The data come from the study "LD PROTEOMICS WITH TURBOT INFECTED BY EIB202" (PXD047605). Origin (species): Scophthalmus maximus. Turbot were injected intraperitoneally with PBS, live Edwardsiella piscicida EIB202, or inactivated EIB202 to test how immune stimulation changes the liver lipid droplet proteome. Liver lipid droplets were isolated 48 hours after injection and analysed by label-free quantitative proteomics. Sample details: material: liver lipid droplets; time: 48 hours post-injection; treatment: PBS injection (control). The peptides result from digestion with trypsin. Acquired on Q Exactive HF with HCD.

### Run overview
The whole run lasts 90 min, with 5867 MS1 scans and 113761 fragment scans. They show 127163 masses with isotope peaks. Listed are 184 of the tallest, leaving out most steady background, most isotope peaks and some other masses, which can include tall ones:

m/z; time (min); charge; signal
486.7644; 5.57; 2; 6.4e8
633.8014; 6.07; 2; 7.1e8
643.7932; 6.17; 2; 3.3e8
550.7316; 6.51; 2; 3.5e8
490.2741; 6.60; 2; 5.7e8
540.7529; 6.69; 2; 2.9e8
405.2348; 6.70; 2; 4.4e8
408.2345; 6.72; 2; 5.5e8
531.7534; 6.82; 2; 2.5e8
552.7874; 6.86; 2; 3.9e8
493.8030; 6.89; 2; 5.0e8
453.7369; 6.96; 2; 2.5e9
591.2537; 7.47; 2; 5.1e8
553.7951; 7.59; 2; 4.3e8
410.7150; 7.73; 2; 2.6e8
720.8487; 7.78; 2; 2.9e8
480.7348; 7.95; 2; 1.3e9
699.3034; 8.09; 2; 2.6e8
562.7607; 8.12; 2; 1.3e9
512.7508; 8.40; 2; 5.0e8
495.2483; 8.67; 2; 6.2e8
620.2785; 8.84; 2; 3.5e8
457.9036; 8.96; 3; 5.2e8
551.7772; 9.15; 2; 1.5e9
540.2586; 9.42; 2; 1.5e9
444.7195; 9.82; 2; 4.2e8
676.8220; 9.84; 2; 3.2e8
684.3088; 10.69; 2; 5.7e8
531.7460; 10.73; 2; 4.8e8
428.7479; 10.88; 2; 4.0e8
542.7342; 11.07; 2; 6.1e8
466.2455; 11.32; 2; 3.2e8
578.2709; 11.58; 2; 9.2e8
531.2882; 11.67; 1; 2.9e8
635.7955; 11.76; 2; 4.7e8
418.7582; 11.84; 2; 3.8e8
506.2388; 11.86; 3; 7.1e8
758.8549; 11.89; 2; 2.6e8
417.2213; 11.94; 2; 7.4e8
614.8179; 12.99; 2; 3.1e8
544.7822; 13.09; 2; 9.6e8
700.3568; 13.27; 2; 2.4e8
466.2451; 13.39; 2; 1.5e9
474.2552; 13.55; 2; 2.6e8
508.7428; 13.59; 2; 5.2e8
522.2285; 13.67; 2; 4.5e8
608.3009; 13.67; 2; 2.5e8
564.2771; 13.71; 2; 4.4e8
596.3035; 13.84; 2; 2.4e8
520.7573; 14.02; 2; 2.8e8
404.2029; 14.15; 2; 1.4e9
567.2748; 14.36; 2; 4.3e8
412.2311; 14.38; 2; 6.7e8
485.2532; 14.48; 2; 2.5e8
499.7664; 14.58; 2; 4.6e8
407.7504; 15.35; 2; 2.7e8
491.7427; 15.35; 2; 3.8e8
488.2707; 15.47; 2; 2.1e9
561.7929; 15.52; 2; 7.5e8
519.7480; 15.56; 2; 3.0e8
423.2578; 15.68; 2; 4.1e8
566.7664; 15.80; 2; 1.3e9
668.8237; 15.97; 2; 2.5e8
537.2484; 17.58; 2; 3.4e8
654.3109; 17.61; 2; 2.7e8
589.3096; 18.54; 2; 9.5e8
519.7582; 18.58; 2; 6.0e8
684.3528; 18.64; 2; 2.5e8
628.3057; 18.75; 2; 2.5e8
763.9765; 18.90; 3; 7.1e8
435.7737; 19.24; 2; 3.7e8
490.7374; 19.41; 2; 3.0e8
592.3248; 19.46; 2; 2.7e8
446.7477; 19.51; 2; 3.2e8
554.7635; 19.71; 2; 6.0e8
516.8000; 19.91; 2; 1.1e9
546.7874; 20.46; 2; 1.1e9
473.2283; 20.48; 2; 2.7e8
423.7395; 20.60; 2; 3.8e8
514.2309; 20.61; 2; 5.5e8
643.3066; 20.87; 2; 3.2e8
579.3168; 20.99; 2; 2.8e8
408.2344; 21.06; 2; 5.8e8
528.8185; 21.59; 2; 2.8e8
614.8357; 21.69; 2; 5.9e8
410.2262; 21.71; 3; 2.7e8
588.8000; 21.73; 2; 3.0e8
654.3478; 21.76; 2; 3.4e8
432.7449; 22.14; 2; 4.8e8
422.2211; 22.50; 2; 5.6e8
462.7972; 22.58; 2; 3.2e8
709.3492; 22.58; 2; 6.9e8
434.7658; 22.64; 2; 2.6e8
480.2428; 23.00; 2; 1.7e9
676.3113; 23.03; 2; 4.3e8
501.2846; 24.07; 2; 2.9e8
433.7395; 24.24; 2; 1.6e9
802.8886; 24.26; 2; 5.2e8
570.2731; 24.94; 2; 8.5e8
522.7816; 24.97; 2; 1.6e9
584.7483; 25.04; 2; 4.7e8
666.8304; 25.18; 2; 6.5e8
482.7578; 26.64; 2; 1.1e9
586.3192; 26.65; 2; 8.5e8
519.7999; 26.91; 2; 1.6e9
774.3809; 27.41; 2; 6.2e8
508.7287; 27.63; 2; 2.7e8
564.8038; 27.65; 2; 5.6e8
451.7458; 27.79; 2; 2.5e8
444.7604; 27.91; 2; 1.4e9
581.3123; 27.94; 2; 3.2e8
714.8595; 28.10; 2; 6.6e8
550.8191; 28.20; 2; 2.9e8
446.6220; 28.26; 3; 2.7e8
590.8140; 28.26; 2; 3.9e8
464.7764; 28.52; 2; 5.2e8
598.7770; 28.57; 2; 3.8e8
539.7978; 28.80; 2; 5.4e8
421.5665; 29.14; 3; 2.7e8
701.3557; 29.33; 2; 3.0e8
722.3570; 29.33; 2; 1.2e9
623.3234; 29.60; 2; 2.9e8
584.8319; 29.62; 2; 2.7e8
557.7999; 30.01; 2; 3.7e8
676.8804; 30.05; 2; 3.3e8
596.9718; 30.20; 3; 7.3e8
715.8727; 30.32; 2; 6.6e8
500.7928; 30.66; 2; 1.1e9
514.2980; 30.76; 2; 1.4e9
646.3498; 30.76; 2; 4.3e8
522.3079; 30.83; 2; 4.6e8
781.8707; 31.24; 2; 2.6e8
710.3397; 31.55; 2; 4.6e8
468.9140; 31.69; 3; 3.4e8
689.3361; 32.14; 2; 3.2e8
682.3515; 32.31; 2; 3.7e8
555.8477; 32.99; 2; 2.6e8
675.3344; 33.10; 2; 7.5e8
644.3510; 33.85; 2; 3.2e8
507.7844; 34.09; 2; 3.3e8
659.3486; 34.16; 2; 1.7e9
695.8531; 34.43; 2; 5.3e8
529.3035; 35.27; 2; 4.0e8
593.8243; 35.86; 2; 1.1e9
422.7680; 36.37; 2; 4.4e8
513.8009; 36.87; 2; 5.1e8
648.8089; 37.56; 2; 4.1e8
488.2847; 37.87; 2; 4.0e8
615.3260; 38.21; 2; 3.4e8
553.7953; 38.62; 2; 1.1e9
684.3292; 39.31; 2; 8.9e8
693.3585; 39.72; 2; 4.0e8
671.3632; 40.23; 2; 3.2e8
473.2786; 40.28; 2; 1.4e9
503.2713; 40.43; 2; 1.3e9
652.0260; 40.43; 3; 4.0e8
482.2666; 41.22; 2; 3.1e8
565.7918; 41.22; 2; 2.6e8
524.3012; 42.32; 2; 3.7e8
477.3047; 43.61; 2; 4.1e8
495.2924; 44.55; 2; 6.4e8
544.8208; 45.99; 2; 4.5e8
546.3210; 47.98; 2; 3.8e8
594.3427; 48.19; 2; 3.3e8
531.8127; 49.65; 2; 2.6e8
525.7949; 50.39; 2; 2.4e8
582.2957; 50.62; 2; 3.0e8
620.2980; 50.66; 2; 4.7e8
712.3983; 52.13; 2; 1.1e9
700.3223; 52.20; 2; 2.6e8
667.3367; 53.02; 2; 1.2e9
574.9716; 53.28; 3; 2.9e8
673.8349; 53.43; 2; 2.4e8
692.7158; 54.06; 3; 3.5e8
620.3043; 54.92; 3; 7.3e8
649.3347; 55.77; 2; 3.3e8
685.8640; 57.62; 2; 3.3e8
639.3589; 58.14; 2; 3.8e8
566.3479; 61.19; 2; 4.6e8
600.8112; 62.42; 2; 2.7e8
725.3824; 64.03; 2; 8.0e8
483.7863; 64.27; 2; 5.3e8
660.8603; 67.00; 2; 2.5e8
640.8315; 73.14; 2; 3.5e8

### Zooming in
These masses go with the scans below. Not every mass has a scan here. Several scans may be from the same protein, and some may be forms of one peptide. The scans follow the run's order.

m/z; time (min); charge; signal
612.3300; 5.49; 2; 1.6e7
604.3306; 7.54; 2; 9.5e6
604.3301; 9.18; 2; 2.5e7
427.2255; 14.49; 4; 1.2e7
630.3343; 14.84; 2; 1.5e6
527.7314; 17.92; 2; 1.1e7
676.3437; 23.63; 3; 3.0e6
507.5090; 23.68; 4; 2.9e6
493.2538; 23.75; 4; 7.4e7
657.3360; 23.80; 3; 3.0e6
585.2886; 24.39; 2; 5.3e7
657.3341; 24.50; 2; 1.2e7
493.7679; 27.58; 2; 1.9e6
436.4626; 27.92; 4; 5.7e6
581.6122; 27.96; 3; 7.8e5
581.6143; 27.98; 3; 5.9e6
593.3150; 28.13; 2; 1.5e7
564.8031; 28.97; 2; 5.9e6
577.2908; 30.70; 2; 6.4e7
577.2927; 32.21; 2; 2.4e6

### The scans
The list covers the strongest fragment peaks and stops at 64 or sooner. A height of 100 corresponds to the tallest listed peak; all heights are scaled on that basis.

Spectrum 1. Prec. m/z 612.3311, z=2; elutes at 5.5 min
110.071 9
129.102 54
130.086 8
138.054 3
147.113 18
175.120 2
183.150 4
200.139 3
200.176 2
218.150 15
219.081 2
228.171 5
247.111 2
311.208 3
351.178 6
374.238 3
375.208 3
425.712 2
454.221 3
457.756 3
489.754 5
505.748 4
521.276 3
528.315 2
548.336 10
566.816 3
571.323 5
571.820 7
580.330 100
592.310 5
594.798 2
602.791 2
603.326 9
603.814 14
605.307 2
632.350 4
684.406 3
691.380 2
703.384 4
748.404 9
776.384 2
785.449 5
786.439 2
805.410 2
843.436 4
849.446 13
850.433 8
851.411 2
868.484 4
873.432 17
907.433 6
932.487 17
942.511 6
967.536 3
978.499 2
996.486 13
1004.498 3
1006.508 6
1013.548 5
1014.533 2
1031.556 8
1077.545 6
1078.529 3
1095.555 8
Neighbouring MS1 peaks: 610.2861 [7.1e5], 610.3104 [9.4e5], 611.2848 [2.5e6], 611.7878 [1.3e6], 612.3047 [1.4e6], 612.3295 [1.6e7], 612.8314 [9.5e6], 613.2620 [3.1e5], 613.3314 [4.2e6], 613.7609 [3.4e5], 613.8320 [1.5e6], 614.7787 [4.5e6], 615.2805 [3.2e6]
Assigned peaks:
ion	m/z
y1	147.11
y2	218.15
y4	374.24
y5	521.28
y6	592.31
y7	691.38
y8	748.40
y9	849.45
y10	996.49
y11	1095.56
b2	228.17
b3	375.21
b6	632.35
b7	703.38
b8++	425.71
b9	907.43
b9++	454.22
b10	1006.51
b11	1077.55
y1-H2O	129.10
y1-NH3	130.09
y2-H2O	200.14
y6-CH4SO	528.32
y8-CH4SO	684.41
y9-CH4SO	785.45
y10-CH4SO	932.49
y11-CH4SO	1031.56
y11-NH3	1078.53
b3-CH4SO	311.21
b9-CH4SO	843.44
b10-CH4SO	942.51
b11-CH4SO	1013.55
a2	200.18
parent-CH4SO++	580.33
parent-H2O++	603.33
parent-NH3++	603.81
Candidates, best first:
* KVM(ox)TGVAM(ox)GVAK, probability 99%
From: Hemoglobin subunit alpha-1 (F2P81_022087, A0A2U9CLD1) (or a close relative)

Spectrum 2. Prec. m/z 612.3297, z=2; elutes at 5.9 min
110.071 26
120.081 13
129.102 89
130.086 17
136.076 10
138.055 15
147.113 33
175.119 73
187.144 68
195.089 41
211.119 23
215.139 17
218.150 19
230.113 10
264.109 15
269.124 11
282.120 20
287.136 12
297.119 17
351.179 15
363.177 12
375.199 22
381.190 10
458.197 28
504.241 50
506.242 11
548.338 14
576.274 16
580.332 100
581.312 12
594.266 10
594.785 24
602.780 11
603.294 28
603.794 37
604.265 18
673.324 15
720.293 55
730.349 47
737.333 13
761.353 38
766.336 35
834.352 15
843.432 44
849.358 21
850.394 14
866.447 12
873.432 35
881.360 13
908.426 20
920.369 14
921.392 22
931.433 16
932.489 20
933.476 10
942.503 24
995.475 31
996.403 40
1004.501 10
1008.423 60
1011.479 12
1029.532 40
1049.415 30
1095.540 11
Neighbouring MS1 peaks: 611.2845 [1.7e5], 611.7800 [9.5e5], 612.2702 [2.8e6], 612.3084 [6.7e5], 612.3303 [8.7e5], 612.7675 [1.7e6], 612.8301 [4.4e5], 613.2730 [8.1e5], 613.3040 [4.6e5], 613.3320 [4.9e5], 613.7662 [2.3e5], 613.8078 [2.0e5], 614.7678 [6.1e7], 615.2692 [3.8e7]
Same precursor as scan 1 and at about the same time. Recurring here: that scan's b3, y1, y2 and y11.
Assigned peaks:
ion	m/z
y1	147.11
y2	218.15
y11	1095.54
b3	375.20
y1-H2O	129.10
y1-NH3	130.09
y5-NH3	504.24
y10-CH4SO	932.49
b10-CH4SO	942.50
parent-CH4SO++	580.33
Candidates, best first:
* KVM(ox)TGVAM(ox)GVAK, probability 90%
From: Hemoglobin subunit alpha-1 (F2P81_022087, A0A2U9CLD1) (or a close relative)
Probably co-isolated: ARDDFDEAER (2+, m/z 612.27): y1 175.12, b4 458.20, b6 720.29, y6 766.34, y7 881.36, b8 920.37, b9 1049.42

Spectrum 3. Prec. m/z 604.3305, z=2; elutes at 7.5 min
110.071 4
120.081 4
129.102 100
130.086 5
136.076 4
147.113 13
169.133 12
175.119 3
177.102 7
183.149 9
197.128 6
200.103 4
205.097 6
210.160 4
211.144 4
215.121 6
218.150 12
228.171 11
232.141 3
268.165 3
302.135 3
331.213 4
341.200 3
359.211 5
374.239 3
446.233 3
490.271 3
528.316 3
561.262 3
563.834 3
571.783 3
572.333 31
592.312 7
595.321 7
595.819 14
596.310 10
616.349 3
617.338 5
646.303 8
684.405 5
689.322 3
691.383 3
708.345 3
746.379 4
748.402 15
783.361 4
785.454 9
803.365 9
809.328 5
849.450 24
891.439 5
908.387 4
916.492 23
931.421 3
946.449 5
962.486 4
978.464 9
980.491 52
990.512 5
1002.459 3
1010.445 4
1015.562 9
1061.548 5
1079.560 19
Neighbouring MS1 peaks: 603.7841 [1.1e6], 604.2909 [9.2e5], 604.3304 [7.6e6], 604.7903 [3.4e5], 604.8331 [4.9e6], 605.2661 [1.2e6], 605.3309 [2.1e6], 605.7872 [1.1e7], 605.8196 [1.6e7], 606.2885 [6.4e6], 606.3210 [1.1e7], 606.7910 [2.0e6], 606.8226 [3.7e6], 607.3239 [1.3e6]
Against scan 2, this peptide measures about 16.00 Da lighter. Recurring here: that scan's y1 and y2. Shifted by that mass: that scan's y11 to 1079.56.
Assigned peaks:
ion	m/z
y1	147.11
y2	218.15
y4	374.24
y6	592.31
y7	691.38
y8	748.40
y9	849.45
y10	980.49
y11	1079.56
b2	228.17
b3	359.21
b6	616.35
b9	891.44
b10	990.51
b11	1061.55
y1-H2O	129.10
y1-NH3	130.09
y6-CH4SO	528.32
y8-CH4SO	684.41
y9-CH4SO	785.45
y10-CH4SO	916.49
y10-H2O	962.49
y11-CH4SO	1015.56
b2-H2O	210.16
b2-NH3	211.14
b3-H2O	341.20
a3	331.21
parent-CH4SO++	572.33
parent-H2O++	595.32
parent-NH3++	595.82
Candidates, best first:
* KVMTGVAM(ox)GVAK, probability 99%
From: Hemoglobin subunit alpha-1 (F2P81_022087, A0A2U9CLD1) (or a close relative)

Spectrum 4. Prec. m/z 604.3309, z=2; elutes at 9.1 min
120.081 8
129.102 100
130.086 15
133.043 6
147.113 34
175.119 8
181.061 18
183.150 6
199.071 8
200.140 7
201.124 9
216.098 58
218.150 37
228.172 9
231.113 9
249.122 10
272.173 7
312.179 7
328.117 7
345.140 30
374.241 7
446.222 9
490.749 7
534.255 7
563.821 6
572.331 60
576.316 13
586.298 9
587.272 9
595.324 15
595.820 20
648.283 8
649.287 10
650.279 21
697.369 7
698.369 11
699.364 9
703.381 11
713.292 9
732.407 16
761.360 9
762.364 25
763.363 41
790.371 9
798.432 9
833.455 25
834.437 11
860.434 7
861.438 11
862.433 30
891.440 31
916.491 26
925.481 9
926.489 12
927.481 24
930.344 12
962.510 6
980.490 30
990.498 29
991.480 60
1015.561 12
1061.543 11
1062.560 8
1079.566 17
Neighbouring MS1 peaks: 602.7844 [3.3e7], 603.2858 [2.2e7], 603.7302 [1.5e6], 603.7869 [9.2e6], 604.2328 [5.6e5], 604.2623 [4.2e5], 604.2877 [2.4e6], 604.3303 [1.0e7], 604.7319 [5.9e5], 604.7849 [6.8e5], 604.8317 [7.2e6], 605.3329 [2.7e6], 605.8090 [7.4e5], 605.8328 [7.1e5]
The same precursor as scan 3, but 2 min later. A modification may sit on another residue here, which would move the fragments between the two sites. Shared peaks include that scan's b9, b10, b11, y1, y2, y4, y10 and y11.
Assigned peaks:
ion	m/z
y1	147.11
y2	218.15
y4	374.24
y6	576.32
y8	732.41
y9	833.46
y10	980.49
y10++	490.75
y11	1079.57
b2	228.17
b7	703.38
b9	891.44
b9++	446.22
b10	990.50
b11	1061.54
y1-H2O	129.10
y1-NH3	130.09
y2-H2O	200.14
y2-NH3	201.12
y10-CH4SO	916.49
y11-CH4SO	1015.56
a10	962.51
parent-CH4SO++	572.33
parent-H2O++	595.32
parent-NH3++	595.82
Candidates, best first:
* KVM(ox)TGVAMGVAK, probability 99%
From: Hemoglobin subunit alpha-1 (F2P81_022087, A0A2U9CLD1) (or a close relative)

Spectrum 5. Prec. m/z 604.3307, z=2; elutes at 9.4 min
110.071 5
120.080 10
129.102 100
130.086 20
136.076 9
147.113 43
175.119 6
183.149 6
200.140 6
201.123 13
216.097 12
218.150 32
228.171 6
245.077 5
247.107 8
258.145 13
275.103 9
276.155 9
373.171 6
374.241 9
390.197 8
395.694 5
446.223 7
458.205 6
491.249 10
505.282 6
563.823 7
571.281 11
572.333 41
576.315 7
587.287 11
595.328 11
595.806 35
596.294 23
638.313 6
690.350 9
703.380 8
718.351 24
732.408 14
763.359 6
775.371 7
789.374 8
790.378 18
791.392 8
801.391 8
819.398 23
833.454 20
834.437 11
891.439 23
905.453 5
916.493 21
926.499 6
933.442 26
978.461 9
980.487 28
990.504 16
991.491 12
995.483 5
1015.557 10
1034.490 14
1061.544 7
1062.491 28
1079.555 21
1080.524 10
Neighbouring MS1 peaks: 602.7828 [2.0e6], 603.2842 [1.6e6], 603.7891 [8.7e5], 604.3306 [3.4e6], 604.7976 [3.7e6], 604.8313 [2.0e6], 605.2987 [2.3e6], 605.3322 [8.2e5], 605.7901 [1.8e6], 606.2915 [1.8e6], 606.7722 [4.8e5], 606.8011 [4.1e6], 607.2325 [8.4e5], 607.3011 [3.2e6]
The same precursor as scan 3, but 2 min later. A modification may sit on another residue here, which would move the fragments between the two sites. The peaks in common include scan 3's b9, b10, b11, y1, y2, y4, y10 and y11.
Assigned peaks:
ion	m/z
y1	147.11
y2	218.15
y4	374.24
y5	505.28
y6	576.32
y8	732.41
y9	833.45
y10	980.49
y11	1079.56
b2	228.17
b7	703.38
b9	891.44
b9++	446.22
b10	990.50
b11	1061.54
y1-H2O	129.10
y1-NH3	130.09
y2-H2O	200.14
y2-NH3	201.12
y10-CH4SO	916.49
y11-CH4SO	1015.56
parent-CH4SO++	572.33
parent-H2O++	595.33
TGV internal	258.15
Candidates, best first:
* KVM(ox)TGVAMGVAK, probability 99%
From: Hemoglobin subunit alpha-1 (F2P81_022087, A0A2U9CLD1) (or a close relative)
Probably co-isolated: GRDELFTNEK (2+, m/z 604.80): y2 276.16, y3 390.20, b5 571.28, y5 638.31, b6 718.35, b7 819.40, b8 933.44, b9 1062.49

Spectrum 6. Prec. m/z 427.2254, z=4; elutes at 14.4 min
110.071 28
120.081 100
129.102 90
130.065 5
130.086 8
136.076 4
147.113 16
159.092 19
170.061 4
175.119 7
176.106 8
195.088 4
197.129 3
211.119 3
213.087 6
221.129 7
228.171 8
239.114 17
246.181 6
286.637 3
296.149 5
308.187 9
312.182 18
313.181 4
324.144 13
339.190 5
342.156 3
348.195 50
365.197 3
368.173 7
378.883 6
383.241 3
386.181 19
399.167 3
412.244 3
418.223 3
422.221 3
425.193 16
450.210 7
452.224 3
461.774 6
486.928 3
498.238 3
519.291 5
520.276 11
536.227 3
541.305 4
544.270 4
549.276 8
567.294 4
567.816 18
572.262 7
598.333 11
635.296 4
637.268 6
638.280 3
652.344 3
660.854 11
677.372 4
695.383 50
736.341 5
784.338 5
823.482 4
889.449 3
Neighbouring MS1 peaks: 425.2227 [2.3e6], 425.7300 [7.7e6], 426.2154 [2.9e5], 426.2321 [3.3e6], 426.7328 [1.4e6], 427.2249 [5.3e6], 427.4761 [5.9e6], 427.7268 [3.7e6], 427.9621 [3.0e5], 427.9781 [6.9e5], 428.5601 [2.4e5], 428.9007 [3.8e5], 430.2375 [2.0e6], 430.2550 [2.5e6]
Assigned peaks:
ion	m/z
y1	147.11
y2	246.18
y3	383.24
y5	541.31
y6	598.33
y7	695.38
y7++	348.20
y8	823.48
y8++	412.24
y9++	461.77
y9+++	308.19
y10++	519.29
y11++	567.82
y11+++	378.88
y12++	660.85
y13++++	365.20
y14+++	520.28
b3	386.18
b4	572.26
b4++	286.64
b6	784.34
y1-H2O	129.10
y1-NH3	130.09
y2-H2O	228.17
y7-H2O	677.37
y7-H2O++	339.19
y12-NH3++	652.34
b3-H2O	368.17
a2	221.13
a4	544.27
TH-CO internal	211.12
PD internal	213.09
TH internal	239.11
HW-CO internal	296.15
HW internal	324.14
WPD internal	399.17
THW internal	425.19
PGSAH internal	450.21
WPDV internal	498.24
HWPD internal	536.23
PGSAHV internal	549.28
immonium H	110.07
immonium F	120.08
immonium W	159.09
Candidates, best first:
* FTHWPDVKPGSAHVK, probability 99%
From: Hemoglobin subunit alpha-1 (F2P81_022087, A0A2U9CLD1) (or a close relative)

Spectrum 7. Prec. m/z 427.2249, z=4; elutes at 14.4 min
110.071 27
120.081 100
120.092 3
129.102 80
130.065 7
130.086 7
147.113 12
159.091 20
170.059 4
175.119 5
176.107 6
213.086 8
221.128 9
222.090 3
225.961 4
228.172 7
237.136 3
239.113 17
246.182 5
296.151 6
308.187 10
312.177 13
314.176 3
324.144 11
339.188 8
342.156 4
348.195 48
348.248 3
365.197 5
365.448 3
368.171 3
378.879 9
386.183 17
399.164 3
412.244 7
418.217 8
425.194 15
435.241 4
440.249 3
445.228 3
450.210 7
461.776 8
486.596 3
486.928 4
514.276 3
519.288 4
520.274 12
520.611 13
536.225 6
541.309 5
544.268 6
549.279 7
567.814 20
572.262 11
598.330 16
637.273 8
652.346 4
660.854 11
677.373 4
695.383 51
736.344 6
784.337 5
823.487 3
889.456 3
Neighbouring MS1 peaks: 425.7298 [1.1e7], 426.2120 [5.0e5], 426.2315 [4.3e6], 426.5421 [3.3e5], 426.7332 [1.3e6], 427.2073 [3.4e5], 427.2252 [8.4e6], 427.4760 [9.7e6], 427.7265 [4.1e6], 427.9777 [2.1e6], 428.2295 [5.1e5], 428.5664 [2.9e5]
The same precursor as scan 6 and at about the same time. The peaks in common include scan 6's y9++, y9+++, y10++, y11++, y11+++, y12++, y13++++ and y14+++.
Assigned peaks:
ion	m/z
y1	147.11
y2	246.18
y5	541.31
y6	598.33
y7	695.38
y7++	348.20
y8	823.49
y8++	412.24
y9++	461.78
y9+++	308.19
y10++	519.29
y11++	567.81
y11+++	378.88
y12++	660.85
y13+++	486.60
y13++++	365.20
y14+++	520.27
b3	386.18
b4	572.26
b6	784.34
y1-H2O	129.10
y1-NH3	130.09
y2-H2O	228.17
y7-H2O	677.37
y7-H2O++	339.19
y12-NH3++	652.35
b3-H2O	368.17
a2	221.13
a4	544.27
PD internal	213.09
HV internal	237.14
TH internal	239.11
HW-CO internal	296.15
HW internal	324.14
WPD internal	399.16
THW internal	425.19
PDVK internal	440.25
PGSAH internal	450.21
HWPD internal	536.23
PGSAHV internal	549.28
immonium H	110.07
immonium F	120.08
immonium W	159.09
y13++++ M+1	365.45
y13+++ M+1	486.93
y14+++ M+1	520.61
Candidates, best first:
* FTHWPDVKPGSAHVK, probability 99%
From: Hemoglobin subunit alpha-1 (F2P81_022087, A0A2U9CLD1) (or a close relative)

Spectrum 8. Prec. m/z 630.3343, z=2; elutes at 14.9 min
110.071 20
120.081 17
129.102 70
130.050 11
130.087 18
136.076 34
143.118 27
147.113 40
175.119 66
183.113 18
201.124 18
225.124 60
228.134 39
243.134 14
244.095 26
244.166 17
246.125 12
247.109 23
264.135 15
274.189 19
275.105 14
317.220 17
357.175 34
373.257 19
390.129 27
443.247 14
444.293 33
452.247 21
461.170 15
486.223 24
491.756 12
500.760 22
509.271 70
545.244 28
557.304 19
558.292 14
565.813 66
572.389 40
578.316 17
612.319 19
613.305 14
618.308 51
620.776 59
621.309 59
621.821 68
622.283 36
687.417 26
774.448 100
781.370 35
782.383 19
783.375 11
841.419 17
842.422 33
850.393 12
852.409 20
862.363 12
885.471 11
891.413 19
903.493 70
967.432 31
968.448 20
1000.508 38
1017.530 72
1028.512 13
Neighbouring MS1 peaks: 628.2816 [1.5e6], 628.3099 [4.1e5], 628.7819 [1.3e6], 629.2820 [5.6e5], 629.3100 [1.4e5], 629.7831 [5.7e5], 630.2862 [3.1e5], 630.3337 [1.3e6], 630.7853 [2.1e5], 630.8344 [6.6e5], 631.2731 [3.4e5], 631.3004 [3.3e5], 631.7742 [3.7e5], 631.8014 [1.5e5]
Assigned peaks:
ion	m/z
y1	175.12
y2	274.19
y3	373.26
y4	444.29
y5	572.39
y6	687.42
y7	774.45
y8	903.49
y8++	452.25
y9	1017.53
y9++	509.27
y10++	565.81
b1	130.05
b2	243.13
b3	357.18
b4	486.22
y8-H2O	885.47
y8-H2O++	443.25
y9-NH3	1000.51
y9-NH3++	500.76
y10-NH3++	557.30
b2-H2O	225.12
parent-NH3++	621.82
LN internal	228.13
NE internal	244.10
Candidates, best first:
* (ac)-SLNESDKAVVR, probability 99%
From: Hemoglobin subunit alpha-1 (F2P81_022087, A0A2U9CLD1) (or a close relative)
Probably co-isolated: QYDAYGEDGLK (2+, m/z 629.78): y1 147.11, y3 317.22, y6 618.31, y7 781.37, y8 852.41, y9 967.43

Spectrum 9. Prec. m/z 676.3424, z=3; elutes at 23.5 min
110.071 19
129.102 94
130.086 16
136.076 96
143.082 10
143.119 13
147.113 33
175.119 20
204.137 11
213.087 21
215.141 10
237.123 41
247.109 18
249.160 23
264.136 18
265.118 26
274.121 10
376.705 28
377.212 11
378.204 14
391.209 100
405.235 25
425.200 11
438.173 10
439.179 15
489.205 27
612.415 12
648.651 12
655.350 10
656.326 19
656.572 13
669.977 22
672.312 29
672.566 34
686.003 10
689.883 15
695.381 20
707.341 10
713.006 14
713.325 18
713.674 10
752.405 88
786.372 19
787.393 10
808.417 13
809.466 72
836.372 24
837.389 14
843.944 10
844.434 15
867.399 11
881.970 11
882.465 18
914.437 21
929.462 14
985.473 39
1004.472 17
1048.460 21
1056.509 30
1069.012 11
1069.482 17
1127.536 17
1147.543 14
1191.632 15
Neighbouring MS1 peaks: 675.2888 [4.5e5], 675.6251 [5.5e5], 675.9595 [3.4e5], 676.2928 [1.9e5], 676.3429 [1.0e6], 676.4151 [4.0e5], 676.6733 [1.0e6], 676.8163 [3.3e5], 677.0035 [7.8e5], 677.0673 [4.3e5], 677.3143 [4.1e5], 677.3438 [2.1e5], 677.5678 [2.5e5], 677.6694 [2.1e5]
Assigned peaks:
ion	m/z
y1	147.11
y6	655.35
y7	752.41
y7++	376.71
y11	1191.63
y14++	808.42
b2	265.12
b6	836.37
b8	1048.46
y1-H2O	129.10
y1-NH3	130.09
b2-H2O	247.11
a2	237.12
immonium H	110.07
immonium Y	136.08
Candidates, best first:
* TYFTHWPDVKPGSAH(cam)VK, probability 70%
* something else, probability 30%
From: Hemoglobin subunit alpha-1 (F2P81_022087, A0A2U9CLD1) (or a close relative), if the peptide is right

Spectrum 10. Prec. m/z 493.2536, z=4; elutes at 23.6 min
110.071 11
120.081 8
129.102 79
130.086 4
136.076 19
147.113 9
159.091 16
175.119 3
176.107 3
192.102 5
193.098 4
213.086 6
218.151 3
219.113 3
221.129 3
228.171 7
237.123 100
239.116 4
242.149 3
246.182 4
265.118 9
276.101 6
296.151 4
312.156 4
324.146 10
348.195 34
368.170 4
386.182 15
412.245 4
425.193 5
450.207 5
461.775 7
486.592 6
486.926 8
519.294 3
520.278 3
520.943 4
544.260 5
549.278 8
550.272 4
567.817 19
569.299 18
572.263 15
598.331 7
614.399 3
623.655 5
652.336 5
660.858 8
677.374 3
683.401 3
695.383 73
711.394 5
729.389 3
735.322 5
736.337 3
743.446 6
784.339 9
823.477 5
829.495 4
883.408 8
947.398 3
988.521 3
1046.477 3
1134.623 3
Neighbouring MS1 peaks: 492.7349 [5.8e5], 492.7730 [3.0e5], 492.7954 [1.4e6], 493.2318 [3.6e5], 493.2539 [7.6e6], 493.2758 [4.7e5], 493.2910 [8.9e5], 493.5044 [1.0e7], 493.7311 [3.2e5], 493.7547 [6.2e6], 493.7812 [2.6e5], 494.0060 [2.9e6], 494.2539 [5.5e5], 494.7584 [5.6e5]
Relative to scan 6, this peptide measures about 264.11 Da heavier. Recurring here: scan 6's y7++, y8, y8++, y9++, y10++, y11++, y12++ and y14+++.
Assigned peaks:
ion	m/z
y1	147.11
y2	246.18
y6	598.33
y7	695.38
y7++	348.20
y8	823.48
y8++	412.25
y9++	461.78
y10++	519.29
y11	1134.62
y11++	567.82
y12++	660.86
y13++	729.39
y13+++	486.59
y14+++	520.28
y15+++	569.30
y16+++	623.66
b2	265.12
y1-H2O	129.10
y1-NH3	130.09
y2-H2O	228.17
y7-H2O	677.37
y12-NH3++	652.34
a2	237.12
PD internal	213.09
TH internal	239.12
HW-CO internal	296.15
PDV internal	312.16
HW internal	324.15
FTH-H2O internal	368.17
FTH internal	386.18
THW internal	425.19
PGSAH internal	450.21
PGSAHV internal	549.28
FTHW internal	572.26
immonium H	110.07
immonium F	120.08
immonium Y	136.08
immonium W	159.09
y13+++ M+1	486.93
Candidates, best first:
* TYFTHWPDVKPGSAHVK, probability 99%
From: Hemoglobin subunit alpha-1 (F2P81_022087, A0A2U9CLD1) (or a close relative)

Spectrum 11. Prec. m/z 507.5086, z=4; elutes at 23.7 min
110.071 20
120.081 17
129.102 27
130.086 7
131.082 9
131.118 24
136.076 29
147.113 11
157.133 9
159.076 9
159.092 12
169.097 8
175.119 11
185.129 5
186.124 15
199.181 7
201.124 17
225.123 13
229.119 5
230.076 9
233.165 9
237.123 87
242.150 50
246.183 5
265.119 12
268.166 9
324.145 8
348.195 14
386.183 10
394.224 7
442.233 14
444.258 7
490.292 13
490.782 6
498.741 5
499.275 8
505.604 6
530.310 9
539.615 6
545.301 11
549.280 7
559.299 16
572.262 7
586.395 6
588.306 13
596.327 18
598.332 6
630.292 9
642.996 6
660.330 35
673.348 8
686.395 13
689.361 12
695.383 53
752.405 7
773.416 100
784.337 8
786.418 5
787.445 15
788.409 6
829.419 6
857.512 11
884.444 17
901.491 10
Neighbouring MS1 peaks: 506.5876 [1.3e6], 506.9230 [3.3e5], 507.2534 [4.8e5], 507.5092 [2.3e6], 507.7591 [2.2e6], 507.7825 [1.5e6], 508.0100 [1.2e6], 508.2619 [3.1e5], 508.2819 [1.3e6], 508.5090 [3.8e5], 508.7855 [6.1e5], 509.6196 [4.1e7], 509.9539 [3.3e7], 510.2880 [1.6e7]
Relative to scan 10, the neutral mass is about 57.02 Da heavier. Recurring here: that scan's b2, y1, y2, y6, y7 and y7++. Moved by the same mass, divided by the ion's charge: scan 10's y9++ to 490.29, y11++ to 596.33, y12++ to 689.36, y13+++ to 505.60, y15+++ to 588.31.
Assigned peaks:
ion	m/z
y1	147.11
y2	246.18
y6	598.33
y7	695.38
y7++	348.20
y9++	490.29
y11++	596.33
y12++	689.36
y13+++	505.60
y15+++	588.31
b2	265.12
y1-H2O	129.10
y1-NH3	130.09
a2	237.12
FTH internal	386.18
PGSAHV internal	549.28
FTHW internal	572.26
immonium H	110.07
immonium F	120.08
immonium Y	136.08
immonium W	159.09
Candidates, best first:
* TYFTHWPDVK(cam)PGSAHVK, probability 60%
* TYFTHWPD(cam)VKPGSAHVK, probability 10%
* something else, probability 30%
The site of the modification is ambiguous.
From: Hemoglobin subunit alpha-1 (F2P81_022087, A0A2U9CLD1) (or a close relative), if the peptide is right

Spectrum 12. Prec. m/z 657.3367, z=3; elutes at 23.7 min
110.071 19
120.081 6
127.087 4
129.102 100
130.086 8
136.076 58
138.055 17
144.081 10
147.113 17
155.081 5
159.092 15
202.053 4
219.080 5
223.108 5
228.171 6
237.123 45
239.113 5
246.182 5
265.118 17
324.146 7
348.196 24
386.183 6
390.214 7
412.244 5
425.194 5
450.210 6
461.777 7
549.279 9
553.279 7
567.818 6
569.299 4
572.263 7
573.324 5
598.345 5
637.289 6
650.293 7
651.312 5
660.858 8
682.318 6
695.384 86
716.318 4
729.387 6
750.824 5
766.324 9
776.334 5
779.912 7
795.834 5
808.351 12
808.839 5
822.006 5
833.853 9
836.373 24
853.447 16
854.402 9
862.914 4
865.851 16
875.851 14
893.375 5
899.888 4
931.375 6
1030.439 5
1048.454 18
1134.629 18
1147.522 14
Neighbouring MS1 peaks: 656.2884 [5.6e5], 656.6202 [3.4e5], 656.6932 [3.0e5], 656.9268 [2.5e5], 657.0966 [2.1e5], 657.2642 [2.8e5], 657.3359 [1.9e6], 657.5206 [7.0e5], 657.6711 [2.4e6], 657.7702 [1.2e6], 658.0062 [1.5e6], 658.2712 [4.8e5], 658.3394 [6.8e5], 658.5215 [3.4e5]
The same neutral mass as scan 10, in a different charge state and at about the same time. The peaks in common include that scan's y7++, y8++, y9++, y11, y11++, y12++, y13++ and y15+++.
Assigned peaks:
ion	m/z
y1	147.11
y2	246.18
y7	695.38
y7++	348.20
y8++	412.24
y9++	461.78
y11	1134.63
y11++	567.82
y12++	660.86
y13++	729.39
y14++	779.91
y15++	853.45
y15+++	569.30
b2	265.12
b5	650.29
b6	836.37
b8	1048.45
b9	1147.52
b15++	862.91
y1-H2O	129.10
y1-NH3	130.09
y2-H2O	228.17
b8-H2O	1030.44
b15-NH3++	854.40
a2	237.12
PG-CO internal	127.09
PG internal	155.08
TH internal	239.11
HW internal	324.15
FTH internal	386.18
THW internal	425.19
PGSAH internal	450.21
PGSAHV internal	549.28
FTHW internal	572.26
immonium H	110.07
immonium F	120.08
immonium Y	136.08
immonium W	159.09
Candidates, best first:
* TYFTHWPDVKPGSAHVK, probability 99%
From: Hemoglobin subunit alpha-1 (F2P81_022087, A0A2U9CLD1) (or a close relative)

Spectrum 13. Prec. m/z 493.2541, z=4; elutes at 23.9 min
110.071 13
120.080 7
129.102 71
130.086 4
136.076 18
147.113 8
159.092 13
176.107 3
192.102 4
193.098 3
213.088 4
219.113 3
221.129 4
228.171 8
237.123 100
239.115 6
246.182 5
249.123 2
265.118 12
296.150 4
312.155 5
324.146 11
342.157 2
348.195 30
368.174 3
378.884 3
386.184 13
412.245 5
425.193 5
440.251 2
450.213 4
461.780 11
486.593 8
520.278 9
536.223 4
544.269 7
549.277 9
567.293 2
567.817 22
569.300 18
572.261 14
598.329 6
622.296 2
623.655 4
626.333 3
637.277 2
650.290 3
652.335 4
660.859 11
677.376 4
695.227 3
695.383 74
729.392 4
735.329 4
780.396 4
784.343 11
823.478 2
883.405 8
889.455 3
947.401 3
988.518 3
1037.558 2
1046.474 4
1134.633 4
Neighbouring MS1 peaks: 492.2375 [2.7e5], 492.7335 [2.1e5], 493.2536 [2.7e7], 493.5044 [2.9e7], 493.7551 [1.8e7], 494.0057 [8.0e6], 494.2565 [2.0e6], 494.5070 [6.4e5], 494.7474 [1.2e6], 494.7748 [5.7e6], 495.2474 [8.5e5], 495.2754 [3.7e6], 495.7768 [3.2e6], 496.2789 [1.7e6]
The same neutral mass as scan 12, in a different charge state and at about the same time. The peaks in common include that scan's y7++, y8++, y9++, y11, y11++, y12++, y13++ and y15+++.
Assigned peaks:
ion	m/z
y1	147.11
y2	246.18
y6	598.33
y7	695.38
y7++	348.20
y8	823.48
y8++	412.25
y9++	461.78
y10	1037.56
y11	1134.63
y11++	567.82
y11+++	378.88
y12++	660.86
y13++	729.39
y13+++	486.59
y14+++	520.28
y15+++	569.30
y16+++	623.66
b2	265.12
b5	650.29
y1-H2O	129.10
y1-NH3	130.09
y2-H2O	228.17
y7-H2O	677.38
y12-NH3++	652.34
a2	237.12
a5	622.30
PD internal	213.09
FT-CO internal	221.13
TH internal	239.12
FT internal	249.12
HW-CO internal	296.15
PDV internal	312.16
HW internal	324.15
FTH-H2O internal	368.17
FTH internal	386.18
THW internal	425.19
PDVK internal	440.25
PGSAH internal	450.21
HWPD internal	536.22
PGSAHV internal	549.28
FTHW internal	572.26
immonium H	110.07
immonium F	120.08
immonium Y	136.08
immonium W	159.09
Candidates, best first:
* TYFTHWPDVKPGSAHVK, probability 99%
From: Hemoglobin subunit alpha-1 (F2P81_022087, A0A2U9CLD1) (or a close relative)

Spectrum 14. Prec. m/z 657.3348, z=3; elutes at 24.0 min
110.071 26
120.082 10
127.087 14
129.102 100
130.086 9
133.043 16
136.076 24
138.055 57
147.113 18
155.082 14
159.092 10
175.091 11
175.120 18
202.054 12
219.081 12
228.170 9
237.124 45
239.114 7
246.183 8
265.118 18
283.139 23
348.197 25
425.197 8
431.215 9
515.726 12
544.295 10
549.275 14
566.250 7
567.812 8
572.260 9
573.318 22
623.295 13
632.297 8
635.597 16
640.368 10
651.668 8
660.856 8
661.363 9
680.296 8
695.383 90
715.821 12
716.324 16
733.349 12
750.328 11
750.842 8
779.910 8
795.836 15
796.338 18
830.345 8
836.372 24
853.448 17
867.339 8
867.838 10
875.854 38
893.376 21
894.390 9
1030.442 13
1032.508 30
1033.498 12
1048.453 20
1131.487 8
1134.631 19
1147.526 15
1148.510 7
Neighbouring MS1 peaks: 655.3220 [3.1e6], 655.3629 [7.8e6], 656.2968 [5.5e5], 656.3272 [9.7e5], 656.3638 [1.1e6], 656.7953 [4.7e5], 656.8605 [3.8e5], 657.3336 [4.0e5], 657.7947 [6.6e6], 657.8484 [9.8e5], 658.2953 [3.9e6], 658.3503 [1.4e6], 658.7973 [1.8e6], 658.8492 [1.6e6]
Same neutral mass as scan 10, in a different charge state and at about the same time. The peaks in common include that scan's b2, y1, y2, y7, y7++, y11, y11++ and y12++.
Assigned peaks:
ion	m/z
y1	147.11
y2	246.18
y7	695.38
y7++	348.20
y11	1134.63
y11++	567.81
y12++	660.86
y14++	779.91
y15++	853.45
b2	265.12
b6	836.37
b8	1048.45
b9	1147.53
y1-H2O	129.10
y1-NH3	130.09
y2-H2O	228.17
b8-H2O	1030.44
b8-H2O++	515.73
a2	237.12
parent-NH3+++	651.67
THW internal	425.20
PGSAHV internal	549.28
FTHW internal	572.26
immonium H	110.07
immonium F	120.08
immonium Y	136.08
immonium W	159.09
y12++ M+1	661.36
Candidates, best first:
* TYFTHWPDVKPGSAHVK, probability 99%
From: Hemoglobin subunit alpha-1 (F2P81_022087, A0A2U9CLD1) (or a close relative)
Probably co-isolated: AM(ox)C(cam)C(cam)ADLTHC(cam)C(cam)PPGFR (3+, m/z 656.93): y1 175.12, b2 219.08, y5 573.32, y6 733.35, y7 893.38, y9 1131.49

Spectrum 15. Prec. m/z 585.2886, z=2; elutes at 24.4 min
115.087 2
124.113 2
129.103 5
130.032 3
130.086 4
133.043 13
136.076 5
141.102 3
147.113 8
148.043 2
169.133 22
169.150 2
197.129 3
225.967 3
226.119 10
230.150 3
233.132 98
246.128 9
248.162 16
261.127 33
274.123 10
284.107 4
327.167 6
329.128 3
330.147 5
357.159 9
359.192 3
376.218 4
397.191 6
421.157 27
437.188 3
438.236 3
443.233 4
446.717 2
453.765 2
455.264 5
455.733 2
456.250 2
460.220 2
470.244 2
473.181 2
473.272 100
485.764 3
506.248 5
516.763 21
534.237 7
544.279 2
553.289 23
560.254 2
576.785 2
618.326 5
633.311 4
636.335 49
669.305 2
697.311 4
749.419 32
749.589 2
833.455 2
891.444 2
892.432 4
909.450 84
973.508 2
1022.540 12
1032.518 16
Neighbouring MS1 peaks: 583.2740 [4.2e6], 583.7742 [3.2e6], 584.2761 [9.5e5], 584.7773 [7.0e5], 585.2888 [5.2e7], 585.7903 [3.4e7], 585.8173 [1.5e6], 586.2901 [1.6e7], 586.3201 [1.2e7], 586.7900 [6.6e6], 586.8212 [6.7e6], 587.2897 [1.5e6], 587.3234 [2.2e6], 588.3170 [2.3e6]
Assigned peaks:
ion	m/z
y1	147.11
y2	248.16
y3	376.22
y4	473.27
y5	636.34
y6	749.42
y7	909.45
y8	1022.54
b2	261.13
b3	421.16
b4	534.24
b5	697.31
y1-H2O	129.10
y1-NH3	130.09
y2-H2O	230.15
y3-NH3	359.19
y4-H2O	455.26
y4-NH3	456.25
y5-H2O	618.33
y7-H2O	891.44
y7-NH3++	446.72
b2-CH4SO	197.13
b3-CH4SO	357.16
b4-CH4SO	470.24
b5-CH4SO	633.31
a2	233.13
a4	506.25
a5	669.31
parent-CH4SO++	553.29
PQ internal	226.12
LC(cam)-CO internal	246.13
LC(cam) internal	274.12
PQT internal	327.17
C(cam)IY internal	437.19
immonium C(cam)	133.04
immonium Y	136.08
Candidates, best first:
* M(ox)LC(cam)IYPQTK, probability 99%
From: Hemoglobin subunit alpha-1 (F2P81_022087, A0A2U9CLD1) (or a close relative)

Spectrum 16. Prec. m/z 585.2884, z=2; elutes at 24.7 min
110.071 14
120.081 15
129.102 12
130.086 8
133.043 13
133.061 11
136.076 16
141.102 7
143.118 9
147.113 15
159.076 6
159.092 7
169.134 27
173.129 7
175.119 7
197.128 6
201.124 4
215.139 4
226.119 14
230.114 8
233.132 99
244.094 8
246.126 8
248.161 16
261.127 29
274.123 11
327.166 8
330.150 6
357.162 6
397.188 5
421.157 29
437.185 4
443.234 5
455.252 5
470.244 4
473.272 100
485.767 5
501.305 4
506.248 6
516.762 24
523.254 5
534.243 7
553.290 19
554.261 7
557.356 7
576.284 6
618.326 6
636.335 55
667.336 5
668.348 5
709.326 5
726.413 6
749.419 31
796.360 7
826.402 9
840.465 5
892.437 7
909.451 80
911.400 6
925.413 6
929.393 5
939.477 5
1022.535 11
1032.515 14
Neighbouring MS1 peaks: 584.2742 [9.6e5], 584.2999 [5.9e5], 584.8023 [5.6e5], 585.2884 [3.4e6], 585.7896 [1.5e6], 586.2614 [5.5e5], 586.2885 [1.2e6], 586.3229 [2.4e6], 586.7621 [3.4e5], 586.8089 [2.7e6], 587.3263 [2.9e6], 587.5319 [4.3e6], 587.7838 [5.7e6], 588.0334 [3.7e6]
The same precursor as scan 15 and at about the same time. Shared peaks include that scan's b4, y1, y2, y4, y5, y6, y7 and y8.
Assigned peaks:
ion	m/z
y1	147.11
y2	248.16
y4	473.27
y5	636.34
y6	749.42
y7	909.45
y8	1022.54
b2	261.13
b3	421.16
b4	534.24
y1-H2O	129.10
y1-NH3	130.09
y5-H2O	618.33
b2-CH4SO	197.13
b3-CH4SO	357.16
b4-CH4SO	470.24
a2	233.13
a4	506.25
parent-CH4SO++	553.29
parent-H2O++	576.28
PQ internal	226.12
QT internal	230.11
LC(cam)-CO internal	246.13
LC(cam) internal	274.12
PQT internal	327.17
C(cam)IY internal	437.19
immonium C(cam)	133.04
immonium Y	136.08
Candidates, best first:
* M(ox)LC(cam)IYPQTK, probability 99%
From: Hemoglobin subunit alpha-1 (F2P81_022087, A0A2U9CLD1) (or a close relative)

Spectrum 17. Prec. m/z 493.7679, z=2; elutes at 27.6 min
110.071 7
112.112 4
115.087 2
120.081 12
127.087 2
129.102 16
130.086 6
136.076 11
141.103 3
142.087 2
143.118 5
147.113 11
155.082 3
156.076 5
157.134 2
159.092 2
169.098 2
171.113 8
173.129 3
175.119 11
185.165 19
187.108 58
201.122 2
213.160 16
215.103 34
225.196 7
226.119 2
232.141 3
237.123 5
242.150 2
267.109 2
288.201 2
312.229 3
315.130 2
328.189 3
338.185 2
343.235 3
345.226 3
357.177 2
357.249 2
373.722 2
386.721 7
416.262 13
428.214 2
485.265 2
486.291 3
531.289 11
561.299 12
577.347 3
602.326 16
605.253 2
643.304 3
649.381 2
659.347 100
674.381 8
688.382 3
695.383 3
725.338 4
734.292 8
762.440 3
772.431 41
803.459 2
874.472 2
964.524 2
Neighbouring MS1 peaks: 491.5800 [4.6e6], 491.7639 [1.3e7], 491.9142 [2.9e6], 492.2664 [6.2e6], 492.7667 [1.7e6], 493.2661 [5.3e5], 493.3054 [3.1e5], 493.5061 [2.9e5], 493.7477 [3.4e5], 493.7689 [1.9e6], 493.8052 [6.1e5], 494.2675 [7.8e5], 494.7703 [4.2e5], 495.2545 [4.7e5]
Assigned peaks:
ion	m/z
y1	175.12
y2	232.14
y3	345.23
y4	416.26
y5	531.29
y6	602.33
y7	659.35
y8	772.43
y8++	386.72
b2	215.10
b3	328.19
a2	187.11
IG-CO internal	143.12
IG internal	171.11
VI-CO internal	185.17
VI internal	213.16
IGA internal	242.15
GADA internal	315.13
IGAD internal	357.18
Candidates, best first:
* DVIGADALGR, probability 99%
From: Hemoglobin subunit alpha-1 (F2P81_022087, A0A2U9CLD1) (or a close relative)

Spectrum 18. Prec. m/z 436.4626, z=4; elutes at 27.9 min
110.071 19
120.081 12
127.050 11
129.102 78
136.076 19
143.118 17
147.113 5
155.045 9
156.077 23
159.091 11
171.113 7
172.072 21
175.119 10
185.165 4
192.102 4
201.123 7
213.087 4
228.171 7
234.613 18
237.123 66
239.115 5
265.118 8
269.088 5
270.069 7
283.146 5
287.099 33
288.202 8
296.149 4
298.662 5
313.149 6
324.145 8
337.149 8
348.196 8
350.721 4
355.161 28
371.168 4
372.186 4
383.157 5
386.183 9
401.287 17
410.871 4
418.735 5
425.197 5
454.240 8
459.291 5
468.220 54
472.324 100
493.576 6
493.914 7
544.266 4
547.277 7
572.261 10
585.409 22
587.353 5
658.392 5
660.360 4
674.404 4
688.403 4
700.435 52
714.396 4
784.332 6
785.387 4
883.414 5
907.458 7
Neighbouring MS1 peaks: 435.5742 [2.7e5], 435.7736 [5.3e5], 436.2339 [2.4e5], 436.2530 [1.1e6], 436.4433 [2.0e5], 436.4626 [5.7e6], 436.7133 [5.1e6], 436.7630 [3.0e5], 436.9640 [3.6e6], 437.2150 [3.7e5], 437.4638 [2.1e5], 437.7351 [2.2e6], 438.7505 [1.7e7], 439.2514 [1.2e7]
Against scan 14, the neutral mass is about 227.16 Da lighter. Recurring here: that scan's b2. Shifted by that mass, divided by the ion's charge: that scan's y7 to 468.22 (y5 here), y7++ to 234.61 (y5++ here), y11 to 907.46 (y9 here), y11++ to 454.24 (y9++ here), y12++ to 547.28 (y10++ here).
Assigned peaks:
ion	m/z
y1	156.08
y4	371.17
y5	468.22
y5++	234.61
y6++	298.66
y7++	348.20
y9	907.46
y9++	454.24
y10++	547.28
y11+++	410.87
y13+++	493.58
b2	265.12
b14-H2O++	785.39
a2	237.12
PGSA internal	313.15
FTH internal	386.18
FTHW internal	572.26
immonium H	110.07
immonium F	120.08
immonium Y	136.08
immonium W	159.09
y13+++ M+1	493.91
Candidates, best first:
* TYFTHWPDVKPGSAH, probability 99%
From: Hemoglobin subunit alpha-1 (F2P81_022087, A0A2U9CLD1) (or a close relative)

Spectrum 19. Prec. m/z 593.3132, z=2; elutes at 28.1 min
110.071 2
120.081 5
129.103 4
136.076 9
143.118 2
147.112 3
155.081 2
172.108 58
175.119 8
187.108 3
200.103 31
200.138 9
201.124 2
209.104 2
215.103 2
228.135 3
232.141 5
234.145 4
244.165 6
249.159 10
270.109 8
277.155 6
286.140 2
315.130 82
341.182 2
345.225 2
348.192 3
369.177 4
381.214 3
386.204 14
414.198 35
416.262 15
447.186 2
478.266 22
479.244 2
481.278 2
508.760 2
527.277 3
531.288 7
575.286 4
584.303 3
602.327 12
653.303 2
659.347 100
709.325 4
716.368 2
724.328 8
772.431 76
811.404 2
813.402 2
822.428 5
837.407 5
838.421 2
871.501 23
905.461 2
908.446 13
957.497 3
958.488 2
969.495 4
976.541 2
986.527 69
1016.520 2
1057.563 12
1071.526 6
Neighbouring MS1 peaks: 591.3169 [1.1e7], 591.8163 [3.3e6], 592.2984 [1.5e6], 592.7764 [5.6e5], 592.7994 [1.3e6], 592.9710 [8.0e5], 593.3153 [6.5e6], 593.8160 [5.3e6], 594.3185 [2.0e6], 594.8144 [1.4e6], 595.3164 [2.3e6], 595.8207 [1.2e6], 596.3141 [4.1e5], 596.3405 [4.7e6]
Against scan 17, the neutral mass is about 199.09 Da heavier. Recurring here: scan 17's y1, y2, y3, y4, y5, y6, y7 and y8. Moved by the same mass: that scan's b2 to 414.20 (b4 here), b3 to 527.28 (b5 here).
Assigned peaks:
ion	m/z
y1	175.12
y2	232.14
y3	345.23
y4	416.26
y5	531.29
y6	602.33
y7	659.35
y8	772.43
y9	871.50
y10	986.53
y11	1057.56
b2	200.10
b3	315.13
b4	414.20
b5	527.28
b6	584.30
y10-NH3	969.50
a2	172.11
a4	386.20
DV-CO internal	187.11
DV internal	215.10
ADV internal	286.14
Candidates, best first:
* (cam)-AADVIGADALGR, probability 85%
* something else, probability 15%
From: Hemoglobin subunit alpha-1 (F2P81_022087, A0A2U9CLD1) (or a close relative)

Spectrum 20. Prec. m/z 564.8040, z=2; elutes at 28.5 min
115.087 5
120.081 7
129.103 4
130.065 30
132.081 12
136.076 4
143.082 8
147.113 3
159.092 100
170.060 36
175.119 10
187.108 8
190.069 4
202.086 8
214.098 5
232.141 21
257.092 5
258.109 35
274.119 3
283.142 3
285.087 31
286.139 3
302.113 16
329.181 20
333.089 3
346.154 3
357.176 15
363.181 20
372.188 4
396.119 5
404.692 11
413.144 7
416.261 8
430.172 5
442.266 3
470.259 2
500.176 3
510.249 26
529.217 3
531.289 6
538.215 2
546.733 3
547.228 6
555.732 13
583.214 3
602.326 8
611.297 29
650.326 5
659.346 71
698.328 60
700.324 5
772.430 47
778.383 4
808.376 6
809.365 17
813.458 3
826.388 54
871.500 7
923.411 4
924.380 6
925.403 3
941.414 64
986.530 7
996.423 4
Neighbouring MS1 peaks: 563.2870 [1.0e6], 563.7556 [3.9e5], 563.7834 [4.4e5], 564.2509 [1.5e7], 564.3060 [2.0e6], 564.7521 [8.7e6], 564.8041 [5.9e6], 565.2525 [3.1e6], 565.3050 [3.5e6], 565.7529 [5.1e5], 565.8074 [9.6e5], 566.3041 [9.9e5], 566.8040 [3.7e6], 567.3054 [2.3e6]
Against scan 19, this peptide measures about 57.02 Da lighter. Shared peaks include scan 19's y2, y4, y5, y6, y7, y8, y9 and y10. Shifted by that mass: that scan's b2 to 143.08, b3 to 258.11, b4 to 357.18, b5 to 470.26.
Assigned peaks:
ion	m/z
y1	175.12
y2	232.14
y4	416.26
y5	531.29
y6	602.33
y7	659.35
y8	772.43
y9	871.50
y10	986.53
b2	143.08
b3	258.11
b4	357.18
b5	470.26
a2	115.09
a4	329.18
a5	442.27
ADV internal	286.14
Candidates, best first:
* AADVIGADALGR, probability 99%
From: Hemoglobin subunit alpha-1 (F2P81_022087, A0A2U9CLD1) (or a close relative)
Probably co-isolated: WDQSTFMGR (2+, m/z 564.25): b2 302.11, y3 363.18, b3 430.17, y4 510.25, y5 611.30, y6 698.33, y7 826.39, y8 941.41

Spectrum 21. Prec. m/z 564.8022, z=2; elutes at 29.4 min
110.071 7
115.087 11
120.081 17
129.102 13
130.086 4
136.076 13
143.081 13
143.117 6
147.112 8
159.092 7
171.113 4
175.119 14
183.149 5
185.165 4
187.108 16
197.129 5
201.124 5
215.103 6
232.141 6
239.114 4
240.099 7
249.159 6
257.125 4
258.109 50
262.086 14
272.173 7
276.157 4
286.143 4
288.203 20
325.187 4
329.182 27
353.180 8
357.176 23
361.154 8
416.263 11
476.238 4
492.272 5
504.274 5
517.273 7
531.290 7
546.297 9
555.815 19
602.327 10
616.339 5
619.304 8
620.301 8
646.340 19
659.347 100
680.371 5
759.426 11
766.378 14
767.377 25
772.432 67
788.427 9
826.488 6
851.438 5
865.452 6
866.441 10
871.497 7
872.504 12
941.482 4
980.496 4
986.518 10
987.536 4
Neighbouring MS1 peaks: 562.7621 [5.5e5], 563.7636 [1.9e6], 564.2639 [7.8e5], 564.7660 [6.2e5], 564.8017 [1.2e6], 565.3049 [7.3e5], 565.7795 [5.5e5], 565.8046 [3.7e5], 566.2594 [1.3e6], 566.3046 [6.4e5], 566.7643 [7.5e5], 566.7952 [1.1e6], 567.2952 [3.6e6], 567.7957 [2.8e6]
Same precursor as scan 20. Recurring here: that scan's y2, y4, y5, y6, y7, y8, y9 and y10.
Assigned peaks:
ion	m/z
y1	175.12
y2	232.14
y4	416.26
y5	531.29
y6	602.33
y7	659.35
y8	772.43
y9	871.50
y10	986.52
b2	143.08
b3	258.11
b4	357.18
b3-H2O	240.10
b9-H2O	766.38
a2	115.09
a4	329.18
IG-CO internal	143.12
IG internal	171.11
DV-CO internal	187.11
DV internal	215.10
Candidates, best first:
* AADVIGADALGR, probability 99%
From: Hemoglobin subunit alpha-1 (F2P81_022087, A0A2U9CLD1) (or a close relative)
Probably co-isolated: QQLLGLAEEK (2+, m/z 564.82): y1 147.11, b2 257.13, y2 276.16, y4 476.24, y6 646.34, y7 759.43, y8 872.50

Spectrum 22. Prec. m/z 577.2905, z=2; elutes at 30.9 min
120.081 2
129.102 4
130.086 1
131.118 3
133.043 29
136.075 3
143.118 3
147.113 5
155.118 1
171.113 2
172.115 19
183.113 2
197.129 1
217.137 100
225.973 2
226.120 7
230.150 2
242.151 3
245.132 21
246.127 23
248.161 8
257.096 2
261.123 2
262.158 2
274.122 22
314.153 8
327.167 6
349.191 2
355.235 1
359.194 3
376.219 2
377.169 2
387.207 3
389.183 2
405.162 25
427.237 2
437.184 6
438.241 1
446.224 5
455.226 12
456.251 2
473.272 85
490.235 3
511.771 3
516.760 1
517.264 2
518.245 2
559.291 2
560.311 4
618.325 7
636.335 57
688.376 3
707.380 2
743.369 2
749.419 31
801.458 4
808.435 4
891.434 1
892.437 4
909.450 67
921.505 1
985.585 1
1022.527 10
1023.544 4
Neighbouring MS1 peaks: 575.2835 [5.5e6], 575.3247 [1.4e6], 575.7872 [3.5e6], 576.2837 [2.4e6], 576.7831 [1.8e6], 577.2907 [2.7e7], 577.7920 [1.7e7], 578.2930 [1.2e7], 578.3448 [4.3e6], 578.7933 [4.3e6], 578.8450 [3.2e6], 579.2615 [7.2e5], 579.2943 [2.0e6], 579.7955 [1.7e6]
Compared with scan 16, the neutral mass is about 16.00 Da lighter. Recurring here: that scan's y1, y2, y4, y5, y6, y7 and y8. Moved by the same mass: scan 16's b2 to 245.13, b3 to 405.16, b4 to 518.25.
Assigned peaks:
ion	m/z
y1	147.11
y2	248.16
y3	376.22
y4	473.27
y5	636.34
y6	749.42
y7	909.45
y7++	455.23
y8	1022.53
y8++	511.77
b2	245.13
b3	405.16
b4	518.25
y1-H2O	129.10
y1-NH3	130.09
y2-H2O	230.15
y3-NH3	359.19
y5-H2O	618.33
y7-H2O	891.43
y7-H2O++	446.22
a2	217.14
a3	377.17
PQ internal	226.12
LC(cam)-CO internal	246.13
YP internal	261.12
LC(cam) internal	274.12
PQT internal	327.17
LC(cam)I internal	387.21
YPQ internal	389.18
C(cam)IY internal	437.18
immonium C(cam)	133.04
immonium Y	136.08
Candidates, best first:
* MLC(cam)IYPQTK, probability 99%
From: Hemoglobin subunit alpha-1 (F2P81_022087, A0A2U9CLD1) (or a close relative)

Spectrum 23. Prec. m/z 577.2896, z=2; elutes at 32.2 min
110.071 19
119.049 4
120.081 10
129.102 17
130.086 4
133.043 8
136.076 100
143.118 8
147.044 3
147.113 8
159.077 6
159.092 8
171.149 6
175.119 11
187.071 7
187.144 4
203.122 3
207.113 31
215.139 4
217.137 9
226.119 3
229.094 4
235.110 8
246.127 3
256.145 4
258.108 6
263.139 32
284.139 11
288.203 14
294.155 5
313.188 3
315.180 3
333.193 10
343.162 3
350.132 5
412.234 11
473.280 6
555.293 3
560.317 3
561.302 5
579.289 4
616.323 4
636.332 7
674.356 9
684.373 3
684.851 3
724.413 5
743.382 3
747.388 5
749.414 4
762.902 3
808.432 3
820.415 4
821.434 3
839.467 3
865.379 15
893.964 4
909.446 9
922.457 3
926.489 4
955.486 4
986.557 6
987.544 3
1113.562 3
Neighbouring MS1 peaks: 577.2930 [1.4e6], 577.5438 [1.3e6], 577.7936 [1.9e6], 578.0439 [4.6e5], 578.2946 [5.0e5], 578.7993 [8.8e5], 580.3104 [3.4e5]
The same precursor as scan 22. Shared peaks include that scan's y1, y5, y6 and y7.
Assigned peaks:
ion	m/z
y1	147.11
y5	636.33
y6	749.41
y7	909.45
y1-H2O	129.10
y1-NH3	130.09
a2	217.14
immonium C(cam)	133.04
immonium Y	136.08
Candidates, best first:
* MLC(cam)IYPQTK, probability 99%
From: Hemoglobin subunit alpha-1 (F2P81_022087, A0A2U9CLD1) (or a close relative)

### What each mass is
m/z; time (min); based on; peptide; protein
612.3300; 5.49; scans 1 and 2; KVM(ox)TGVAM(ox)GVAK; Hemoglobin subunit alpha-1 (A0A2U9CLD1) (or a close relative)
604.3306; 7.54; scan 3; KVMTGVAM(ox)GVAK; Hemoglobin subunit alpha-1 (A0A2U9CLD1) (or a close relative)
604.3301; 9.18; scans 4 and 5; KVM(ox)TGVAMGVAK; Hemoglobin subunit alpha-1 (A0A2U9CLD1) (or a close relative)
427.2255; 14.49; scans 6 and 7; FTHWPDVKPGSAHVK; Hemoglobin subunit alpha-1 (A0A2U9CLD1) (or a close relative)
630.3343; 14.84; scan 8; (ac)-SLNESDKAVVR; Hemoglobin subunit alpha-1 (A0A2U9CLD1) (or a close relative)
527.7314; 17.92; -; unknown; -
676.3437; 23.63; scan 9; TYFTHWPDVKPGSAH(cam)VK (uncertain); Hemoglobin subunit alpha-1 (A0A2U9CLD1) (or a close relative), if the peptide is right
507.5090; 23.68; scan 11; TYFTHWPDVK(cam)PGSAHVK (uncertain); Hemoglobin subunit alpha-1 (A0A2U9CLD1) (or a close relative), if the peptide is right
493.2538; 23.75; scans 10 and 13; TYFTHWPDVKPGSAHVK; Hemoglobin subunit alpha-1 (A0A2U9CLD1) (or a close relative)
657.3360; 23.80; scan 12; TYFTHWPDVKPGSAHVK; Hemoglobin subunit alpha-1 (A0A2U9CLD1) (or a close relative)
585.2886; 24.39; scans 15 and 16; M(ox)LC(cam)IYPQTK; Hemoglobin subunit alpha-1 (A0A2U9CLD1) (or a close relative)
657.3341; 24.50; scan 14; TYFTHWPDVKPGSAHVK; Hemoglobin subunit alpha-1 (A0A2U9CLD1) (or a close relative)
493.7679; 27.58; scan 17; DVIGADALGR; Hemoglobin subunit alpha-1 (A0A2U9CLD1) (or a close relative)
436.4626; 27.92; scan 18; TYFTHWPDVKPGSAH; Hemoglobin subunit alpha-1 (A0A2U9CLD1) (or a close relative)
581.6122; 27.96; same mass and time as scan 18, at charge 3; TYFTHWPDVKPGSAH; Hemoglobin subunit alpha-1 (A0A2U9CLD1) (or a close relative)
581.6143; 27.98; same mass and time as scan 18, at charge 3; TYFTHWPDVKPGSAH; Hemoglobin subunit alpha-1 (A0A2U9CLD1) (or a close relative)
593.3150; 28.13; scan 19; (cam)-AADVIGADALGR; Hemoglobin subunit alpha-1 (A0A2U9CLD1) (or a close relative)
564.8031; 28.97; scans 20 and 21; AADVIGADALGR; Hemoglobin subunit alpha-1 (A0A2U9CLD1) (or a close relative)
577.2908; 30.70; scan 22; MLC(cam)IYPQTK; Hemoglobin subunit alpha-1 (A0A2U9CLD1) (or a close relative)
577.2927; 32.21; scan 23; MLC(cam)IYPQTK; Hemoglobin subunit alpha-1 (A0A2U9CLD1) (or a close relative)

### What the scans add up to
- Scans 1, 2, 3, 4, 5, 6, 7, 8, 10, 12, 13, 14, 15, 16, 17, 18, 19, 20, 21, 22 and 23: 8 peptides of Hemoglobin subunit alpha-1 (F2P81_022087, A0A2U9CLD1). These scans cover residues 2-12, 21-58 and 63-74 of its 143 residues. Scans 9 and 11 may belong here too.